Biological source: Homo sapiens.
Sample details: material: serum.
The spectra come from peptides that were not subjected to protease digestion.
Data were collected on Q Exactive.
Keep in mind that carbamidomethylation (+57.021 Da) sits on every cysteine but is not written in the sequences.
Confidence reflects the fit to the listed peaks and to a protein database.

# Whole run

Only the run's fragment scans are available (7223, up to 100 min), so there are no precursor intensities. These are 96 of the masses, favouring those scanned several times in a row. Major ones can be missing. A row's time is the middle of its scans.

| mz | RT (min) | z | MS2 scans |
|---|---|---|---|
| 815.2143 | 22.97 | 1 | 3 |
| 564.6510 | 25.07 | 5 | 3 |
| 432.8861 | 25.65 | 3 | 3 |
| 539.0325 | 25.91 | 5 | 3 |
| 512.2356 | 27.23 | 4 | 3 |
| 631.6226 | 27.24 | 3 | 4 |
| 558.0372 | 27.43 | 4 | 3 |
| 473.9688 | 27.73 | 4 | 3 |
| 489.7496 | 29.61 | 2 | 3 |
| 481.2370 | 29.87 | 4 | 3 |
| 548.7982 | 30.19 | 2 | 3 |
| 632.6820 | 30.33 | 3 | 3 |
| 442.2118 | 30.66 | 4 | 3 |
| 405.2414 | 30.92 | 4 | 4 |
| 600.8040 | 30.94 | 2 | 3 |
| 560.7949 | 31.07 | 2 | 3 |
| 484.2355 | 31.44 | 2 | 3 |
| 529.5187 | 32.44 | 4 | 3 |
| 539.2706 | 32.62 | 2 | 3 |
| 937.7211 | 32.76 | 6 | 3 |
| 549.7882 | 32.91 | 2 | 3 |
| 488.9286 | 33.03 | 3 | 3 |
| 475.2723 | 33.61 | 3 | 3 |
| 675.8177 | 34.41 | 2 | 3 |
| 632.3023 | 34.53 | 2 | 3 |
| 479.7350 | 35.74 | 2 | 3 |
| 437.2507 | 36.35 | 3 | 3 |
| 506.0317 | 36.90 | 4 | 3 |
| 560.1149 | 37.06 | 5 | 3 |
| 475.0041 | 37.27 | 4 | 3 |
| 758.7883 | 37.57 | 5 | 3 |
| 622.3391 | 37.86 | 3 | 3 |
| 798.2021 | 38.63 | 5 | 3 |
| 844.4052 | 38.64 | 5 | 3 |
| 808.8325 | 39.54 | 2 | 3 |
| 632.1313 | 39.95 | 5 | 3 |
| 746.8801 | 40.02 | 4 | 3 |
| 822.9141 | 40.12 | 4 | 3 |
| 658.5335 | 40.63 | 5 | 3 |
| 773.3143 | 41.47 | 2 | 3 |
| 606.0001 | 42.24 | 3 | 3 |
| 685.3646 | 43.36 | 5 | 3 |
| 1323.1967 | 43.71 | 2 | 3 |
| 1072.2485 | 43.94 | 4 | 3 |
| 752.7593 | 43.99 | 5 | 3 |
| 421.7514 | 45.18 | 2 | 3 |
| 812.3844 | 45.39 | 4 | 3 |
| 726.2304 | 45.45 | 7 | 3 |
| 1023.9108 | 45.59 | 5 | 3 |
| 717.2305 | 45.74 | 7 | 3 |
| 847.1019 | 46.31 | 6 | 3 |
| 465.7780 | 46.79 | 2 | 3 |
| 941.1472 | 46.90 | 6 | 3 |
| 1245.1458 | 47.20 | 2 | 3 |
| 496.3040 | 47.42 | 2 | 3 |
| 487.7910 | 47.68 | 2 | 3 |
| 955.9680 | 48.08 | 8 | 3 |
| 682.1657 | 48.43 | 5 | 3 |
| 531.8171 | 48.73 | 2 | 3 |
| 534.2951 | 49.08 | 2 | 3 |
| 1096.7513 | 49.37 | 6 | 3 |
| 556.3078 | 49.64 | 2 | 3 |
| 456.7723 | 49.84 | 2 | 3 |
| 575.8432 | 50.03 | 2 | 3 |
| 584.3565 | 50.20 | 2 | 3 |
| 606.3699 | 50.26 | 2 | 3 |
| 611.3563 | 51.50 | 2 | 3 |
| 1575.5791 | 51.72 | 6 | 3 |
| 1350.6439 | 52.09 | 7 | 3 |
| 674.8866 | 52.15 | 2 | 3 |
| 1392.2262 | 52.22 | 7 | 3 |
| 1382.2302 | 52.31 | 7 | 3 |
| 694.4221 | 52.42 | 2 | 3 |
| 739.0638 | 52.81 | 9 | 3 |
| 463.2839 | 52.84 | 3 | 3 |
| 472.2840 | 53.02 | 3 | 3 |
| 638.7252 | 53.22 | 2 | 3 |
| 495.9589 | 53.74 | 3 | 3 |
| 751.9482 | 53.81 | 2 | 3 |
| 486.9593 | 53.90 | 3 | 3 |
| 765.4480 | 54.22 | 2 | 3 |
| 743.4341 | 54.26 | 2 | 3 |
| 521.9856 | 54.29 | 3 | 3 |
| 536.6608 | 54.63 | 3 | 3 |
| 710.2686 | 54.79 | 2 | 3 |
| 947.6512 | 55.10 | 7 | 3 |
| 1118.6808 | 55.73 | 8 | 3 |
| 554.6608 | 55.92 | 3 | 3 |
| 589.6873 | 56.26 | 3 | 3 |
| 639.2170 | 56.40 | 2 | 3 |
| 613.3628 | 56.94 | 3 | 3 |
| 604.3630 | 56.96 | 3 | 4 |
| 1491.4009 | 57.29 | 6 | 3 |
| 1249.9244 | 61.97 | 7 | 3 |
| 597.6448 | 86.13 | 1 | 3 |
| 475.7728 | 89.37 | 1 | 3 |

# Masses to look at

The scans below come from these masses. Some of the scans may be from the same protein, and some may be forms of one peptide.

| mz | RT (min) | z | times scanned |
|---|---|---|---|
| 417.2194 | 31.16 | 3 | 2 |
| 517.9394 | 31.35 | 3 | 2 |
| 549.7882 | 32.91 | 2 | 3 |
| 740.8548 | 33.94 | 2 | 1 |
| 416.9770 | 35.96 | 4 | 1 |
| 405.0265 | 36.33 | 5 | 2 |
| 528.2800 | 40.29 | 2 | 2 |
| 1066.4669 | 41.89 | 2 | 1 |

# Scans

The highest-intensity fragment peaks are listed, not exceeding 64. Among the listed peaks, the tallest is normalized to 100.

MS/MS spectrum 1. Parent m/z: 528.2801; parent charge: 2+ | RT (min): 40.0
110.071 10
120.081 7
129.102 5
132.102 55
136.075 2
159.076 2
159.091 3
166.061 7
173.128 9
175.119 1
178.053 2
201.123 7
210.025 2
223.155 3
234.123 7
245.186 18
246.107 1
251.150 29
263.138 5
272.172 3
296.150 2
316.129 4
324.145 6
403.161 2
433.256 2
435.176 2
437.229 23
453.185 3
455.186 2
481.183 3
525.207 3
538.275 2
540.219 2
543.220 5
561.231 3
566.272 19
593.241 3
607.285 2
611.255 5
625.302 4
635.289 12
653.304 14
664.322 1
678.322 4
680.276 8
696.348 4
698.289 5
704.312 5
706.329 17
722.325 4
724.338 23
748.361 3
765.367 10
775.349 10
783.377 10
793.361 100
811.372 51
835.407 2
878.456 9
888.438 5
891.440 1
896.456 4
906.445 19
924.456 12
Annotation: 110.071 is imm(H); 132.102 is y1; 159.076 is int. SA; 159.091 is imm(W); 173.128 is int. SL-CO; 201.123 is int. SL; 223.155 is a2; 245.186 is y2; 246.107 is int. SAS; 251.150 is b2; 296.150 is int. HW-CO; 316.129 is int. WE; 324.145 is int. HW; 403.161 is int. WES; 435.176 is int. HWE-H2O; 437.229 is b3; 453.185 is int. HWE; 538.275 is a4; 540.219 is int. HWES; 566.272 is b4; 635.289 is b5-H2O; 653.304 is b5; 696.348 is a6; 706.329 is b6-H2O; 724.338 is b6; 783.377 is a7; 793.361 is b7-H2O; 811.372 is b7; 896.456 is a8; 906.445 is b8-H2O; 924.456 is b8
Proposed peptides:
1. IHWESASLL	98%
From: Complement C3 (C3, P01024)

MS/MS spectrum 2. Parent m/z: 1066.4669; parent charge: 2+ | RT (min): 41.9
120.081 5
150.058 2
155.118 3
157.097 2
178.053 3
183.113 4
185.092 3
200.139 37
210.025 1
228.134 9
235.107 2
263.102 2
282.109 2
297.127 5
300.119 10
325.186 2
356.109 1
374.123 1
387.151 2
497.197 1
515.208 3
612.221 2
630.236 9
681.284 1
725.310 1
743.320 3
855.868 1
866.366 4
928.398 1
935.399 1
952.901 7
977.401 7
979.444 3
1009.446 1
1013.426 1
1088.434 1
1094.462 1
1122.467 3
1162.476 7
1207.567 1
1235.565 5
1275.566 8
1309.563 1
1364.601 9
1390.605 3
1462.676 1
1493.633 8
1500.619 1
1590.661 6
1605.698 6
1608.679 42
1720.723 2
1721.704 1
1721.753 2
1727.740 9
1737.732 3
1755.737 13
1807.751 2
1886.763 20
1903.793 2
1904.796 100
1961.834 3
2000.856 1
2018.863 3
Annotation: 120.081 is imm(F); 150.058 is y1; 157.097 is int. PS-CO; 185.092 is int. PS; 200.139 is a2; 228.134 is b2; 235.107 is int. DF-CO; 263.102 is int. DF; 282.109 is int. PSD-H2O; 297.127 is y2; 300.119 is int. PSD; 325.186 is b3; 387.151 is int. PSDS; 515.208 is int. PSDSQ; 630.236 is int. PSDSQD; 725.310 is b7-NH3; 952.901 is y17(2+); 977.401 is y8; 1009.446 is y18(2+); 1088.434 is y9-NH3; 1162.476 is y10; 1275.566 is y11; 1390.605 is y12; 1462.676 is b14; 1500.619 is y13-H2O; 1605.698 is y14; 1720.723 is y15; 1807.751 is y16; 1886.763 is y17-H2O; 1904.796 is y17; 2000.856 is y18-NH3
Proposed peptides:
1. NLPSDSQDLGQHGLEEDFM	99%
From: Serglycin (SRGN, P10124)

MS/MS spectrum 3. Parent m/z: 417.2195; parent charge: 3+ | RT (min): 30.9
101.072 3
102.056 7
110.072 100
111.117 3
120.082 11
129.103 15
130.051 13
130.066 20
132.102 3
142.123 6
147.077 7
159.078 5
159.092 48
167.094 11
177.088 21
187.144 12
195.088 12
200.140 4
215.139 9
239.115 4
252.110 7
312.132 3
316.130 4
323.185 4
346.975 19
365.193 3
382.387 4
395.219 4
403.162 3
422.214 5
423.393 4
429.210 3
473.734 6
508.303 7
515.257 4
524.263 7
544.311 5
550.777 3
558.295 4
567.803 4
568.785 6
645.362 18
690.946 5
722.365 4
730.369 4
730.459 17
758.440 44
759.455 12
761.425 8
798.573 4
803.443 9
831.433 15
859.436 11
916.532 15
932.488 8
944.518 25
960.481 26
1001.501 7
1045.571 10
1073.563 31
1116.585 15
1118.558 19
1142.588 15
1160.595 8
Annotation: 102.056 is imm(E); 110.072 is imm(H); 159.078 is y2-H2O; 159.092 is imm(W); 177.088 is y2; 187.144 is a2; 215.139 is b2; 239.115 is int. TH; 316.130 is int. WE; 403.162 is int. WES; 508.303 is b4; 544.311 is int. HRIH; 568.785 is y9(2+); 758.440 is b6; 916.532 is a7; 944.518 is b7; 1045.571 is a8; 1073.563 is b8; 1118.558 is y9-H2O; 1142.588 is b9-H2O; 1160.595 is b9
Proposed peptides:
1. ITHRIHWESA	95%
From: Complement C3 (C3, P01024)

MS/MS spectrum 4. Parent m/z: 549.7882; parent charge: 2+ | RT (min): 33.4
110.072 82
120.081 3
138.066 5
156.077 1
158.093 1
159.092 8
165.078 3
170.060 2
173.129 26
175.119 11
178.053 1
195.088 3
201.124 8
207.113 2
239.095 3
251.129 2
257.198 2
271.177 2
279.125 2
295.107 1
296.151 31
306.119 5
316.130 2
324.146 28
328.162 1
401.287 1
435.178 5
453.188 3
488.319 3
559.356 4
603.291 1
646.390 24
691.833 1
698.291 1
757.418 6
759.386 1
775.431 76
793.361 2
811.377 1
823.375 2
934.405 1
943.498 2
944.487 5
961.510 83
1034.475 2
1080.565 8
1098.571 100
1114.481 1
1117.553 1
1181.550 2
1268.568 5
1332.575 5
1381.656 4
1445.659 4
Annotation: 110.072 is imm(H); 158.093 is y1-NH3; 159.092 is imm(W); 173.129 is int. SL-CO; 175.119 is y1; 201.124 is int. SL; 271.177 is y2-NH3; 296.151 is a2; 316.130 is int. WE; 324.146 is b2; 401.287 is y3; 435.178 is b3-H2O; 453.188 is b3; 488.319 is y4; 559.356 is y5; 646.390 is y6; 698.291 is b6; 757.418 is y7-H2O; 775.431 is y7; 793.361 is b7-H2O; 811.377 is b7; 943.498 is y8-H2O; 944.487 is y8-NH3; 961.510 is y8; 1098.571 is prec
Proposed peptides:
1. HWESASLLR	99%
From: Complement C3 (C3, P01024)

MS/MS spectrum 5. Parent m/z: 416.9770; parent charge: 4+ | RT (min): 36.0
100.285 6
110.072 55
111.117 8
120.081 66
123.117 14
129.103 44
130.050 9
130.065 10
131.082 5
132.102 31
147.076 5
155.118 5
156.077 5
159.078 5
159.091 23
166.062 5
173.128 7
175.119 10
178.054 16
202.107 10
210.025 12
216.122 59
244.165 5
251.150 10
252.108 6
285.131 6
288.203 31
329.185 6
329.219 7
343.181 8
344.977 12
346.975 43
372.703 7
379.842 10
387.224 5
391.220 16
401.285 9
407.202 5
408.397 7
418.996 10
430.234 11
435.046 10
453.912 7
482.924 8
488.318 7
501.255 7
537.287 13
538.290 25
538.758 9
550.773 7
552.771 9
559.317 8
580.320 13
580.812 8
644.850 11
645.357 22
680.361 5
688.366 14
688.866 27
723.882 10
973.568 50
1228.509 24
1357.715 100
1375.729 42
Annotation: 110.072 is imm(H); 132.102 is y1; 159.091 is imm(W); 329.219 is b3; 387.224 is b9(3+); 430.234 is b10(3+); 482.924 is b12(3+); 580.320 is b9(2+); 644.850 is b10(2+); 688.366 is b11(2+); 723.882 is b12(2+); 973.568 is b8; 1357.715 is b11-H2O; 1375.729 is b11
Proposed peptides:
1. SKITHRIHWESASL	98%
From: Complement C3 (C3, P01024)

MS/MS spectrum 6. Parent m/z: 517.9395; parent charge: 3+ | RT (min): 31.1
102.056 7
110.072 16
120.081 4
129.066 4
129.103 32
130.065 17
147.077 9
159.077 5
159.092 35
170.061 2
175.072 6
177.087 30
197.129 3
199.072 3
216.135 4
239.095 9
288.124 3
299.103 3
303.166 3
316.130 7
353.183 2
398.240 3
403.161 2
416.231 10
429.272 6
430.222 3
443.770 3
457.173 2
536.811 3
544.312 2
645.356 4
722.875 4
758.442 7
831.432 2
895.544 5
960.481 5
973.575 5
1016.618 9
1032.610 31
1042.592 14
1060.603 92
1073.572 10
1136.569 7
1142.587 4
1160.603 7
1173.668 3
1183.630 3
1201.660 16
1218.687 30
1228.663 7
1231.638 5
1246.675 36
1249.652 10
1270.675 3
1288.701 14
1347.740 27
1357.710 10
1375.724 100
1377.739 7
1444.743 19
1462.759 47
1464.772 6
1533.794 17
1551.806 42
Relative to scan 3, this peptide measures about 302.16 Da heavier. Recurring here: that scan's y2. Shifted by that mass: that scan's b6 to 1060.603 (b9 here), b7 to 1246.675 (b10 here), b8 to 1375.724 (b11 here), b9 to 1462.759 (b12 here).
Annotation: 102.056 is imm(E); 110.072 is imm(H); 147.077 is a2; 159.077 is y2-H2O; 159.092 is imm(W); 175.072 is b2; 177.087 is y2; 216.135 is int. SK; 303.166 is b3; 316.130 is int. WE; 398.240 is b4-H2O; 403.161 is int. WES; 544.312 is int. HRIH; 722.875 is b12-H2O(2+); 1032.610 is a9; 1042.592 is b9-H2O; 1060.603 is b9; 1136.569 is y9; 1218.687 is a10; 1228.663 is b10-H2O; 1231.638 is y10-H2O; 1246.675 is b10; 1249.652 is y10; 1357.710 is b11-H2O; 1375.724 is b11; 1377.739 is y11; 1444.743 is b12-H2O; 1462.759 is b12; 1464.772 is y12; 1551.806 is prec
Proposed peptides:
1. SSKITHRIHWESA	99%
From: Complement C3 (C3, P01024)

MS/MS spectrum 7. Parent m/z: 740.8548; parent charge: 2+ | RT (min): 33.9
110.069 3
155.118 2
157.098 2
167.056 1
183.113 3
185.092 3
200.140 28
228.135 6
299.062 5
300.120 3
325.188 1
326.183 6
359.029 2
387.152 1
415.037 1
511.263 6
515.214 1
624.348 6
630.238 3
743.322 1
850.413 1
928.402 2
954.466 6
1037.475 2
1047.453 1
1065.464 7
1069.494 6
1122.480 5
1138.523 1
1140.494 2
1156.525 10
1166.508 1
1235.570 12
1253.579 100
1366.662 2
Relative to scan 2, the neutral mass is about 651.22 Da lighter. Recurring here: that scan's b2 and b3. Moved by the same mass: that scan's y8 to 326.183 (y3 here), y10 to 511.263 (y5 here), y11 to 624.348 (y6 here), y14 to 954.466 (y9 here), y15 to 1069.494 (y10 here).
Annotation: 110.069 is imm(H); 157.098 is int. PS-CO; 185.092 is int. PS; 200.140 is a2; 228.135 is b2; 300.120 is int. PSD; 325.188 is b3; 326.183 is y3; 387.152 is int. PSDS; 511.263 is y5; 515.214 is int. PSDSQ; 624.348 is y6; 630.238 is int. PSDSQD; 850.413 is y8-NH3; 954.466 is y9; 1069.494 is y10; 1156.525 is y11; 1235.570 is y12-H2O; 1253.579 is y12; 1366.662 is y13
Proposed peptides:
1. NLPSDSQDLGQHGL	99%
From: Serglycin (SRGN, P10124)

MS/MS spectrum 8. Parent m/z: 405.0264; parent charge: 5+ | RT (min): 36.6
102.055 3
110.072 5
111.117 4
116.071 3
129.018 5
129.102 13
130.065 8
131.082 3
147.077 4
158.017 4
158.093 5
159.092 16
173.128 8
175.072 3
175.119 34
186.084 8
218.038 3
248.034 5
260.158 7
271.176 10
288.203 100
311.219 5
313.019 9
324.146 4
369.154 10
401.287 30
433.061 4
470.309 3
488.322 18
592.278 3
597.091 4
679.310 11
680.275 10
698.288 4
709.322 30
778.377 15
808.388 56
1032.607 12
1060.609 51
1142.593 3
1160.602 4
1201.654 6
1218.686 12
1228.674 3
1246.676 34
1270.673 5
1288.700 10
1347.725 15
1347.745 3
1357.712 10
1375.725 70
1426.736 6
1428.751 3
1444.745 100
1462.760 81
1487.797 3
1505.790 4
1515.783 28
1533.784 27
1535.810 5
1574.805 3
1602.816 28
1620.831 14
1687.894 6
Against scan 6, this peptide measures about 469.30 Da heavier. The peaks in common include that scan's b2, b9, b10, b11 and b12.
Annotation: 102.055 is imm(E); 110.072 is imm(H); 147.077 is a2; 158.093 is y1-NH3; 159.092 is imm(W); 175.072 is b2; 175.119 is y1; 271.176 is y2-NH3; 288.203 is y2; 324.146 is int. HW; 401.287 is y3; 470.309 is y4-H2O; 488.322 is y4; 1032.607 is a9; 1060.609 is b9; 1218.686 is a10; 1228.674 is b10-H2O; 1246.676 is b10; 1347.725 is a11; 1357.712 is b11-H2O; 1375.725 is b11; 1444.745 is b12-H2O; 1462.760 is b12; 1487.797 is y12-NH3; 1505.790 is a13; 1515.783 is b13-H2O; 1533.784 is b13; 1602.816 is b14-H2O; 1620.831 is b14
Proposed peptides:
1. SSKITHRIHWESASLLR	99%
From: Complement C3 (C3, P01024)

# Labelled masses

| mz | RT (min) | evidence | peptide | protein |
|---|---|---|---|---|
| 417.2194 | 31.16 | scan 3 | ITHRIHWESA | C3 |
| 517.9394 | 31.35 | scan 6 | SSKITHRIHWESA | C3 |
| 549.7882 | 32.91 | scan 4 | HWESASLLR | C3 |
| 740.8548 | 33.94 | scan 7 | NLPSDSQDLGQHGL | SRGN |
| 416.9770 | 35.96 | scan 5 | SKITHRIHWESASL | C3 |
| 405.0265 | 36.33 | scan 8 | SSKITHRIHWESASLLR | C3 |
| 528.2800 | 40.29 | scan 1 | IHWESASLL | C3 |
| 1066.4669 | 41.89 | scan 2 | NLPSDSQDLGQHGLEEDFM | SRGN |

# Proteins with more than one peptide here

- Scans 1, 3, 4, 5, 6 and 8: 6 peptides of Complement C3 (C3, P01024). These scans cover residues 1304-1320 of its 1663 residues.
- Scans 2 and 7: 2 peptides of Serglycin (SRGN, P10124). These scans cover residues 139-157 of its 158 residues.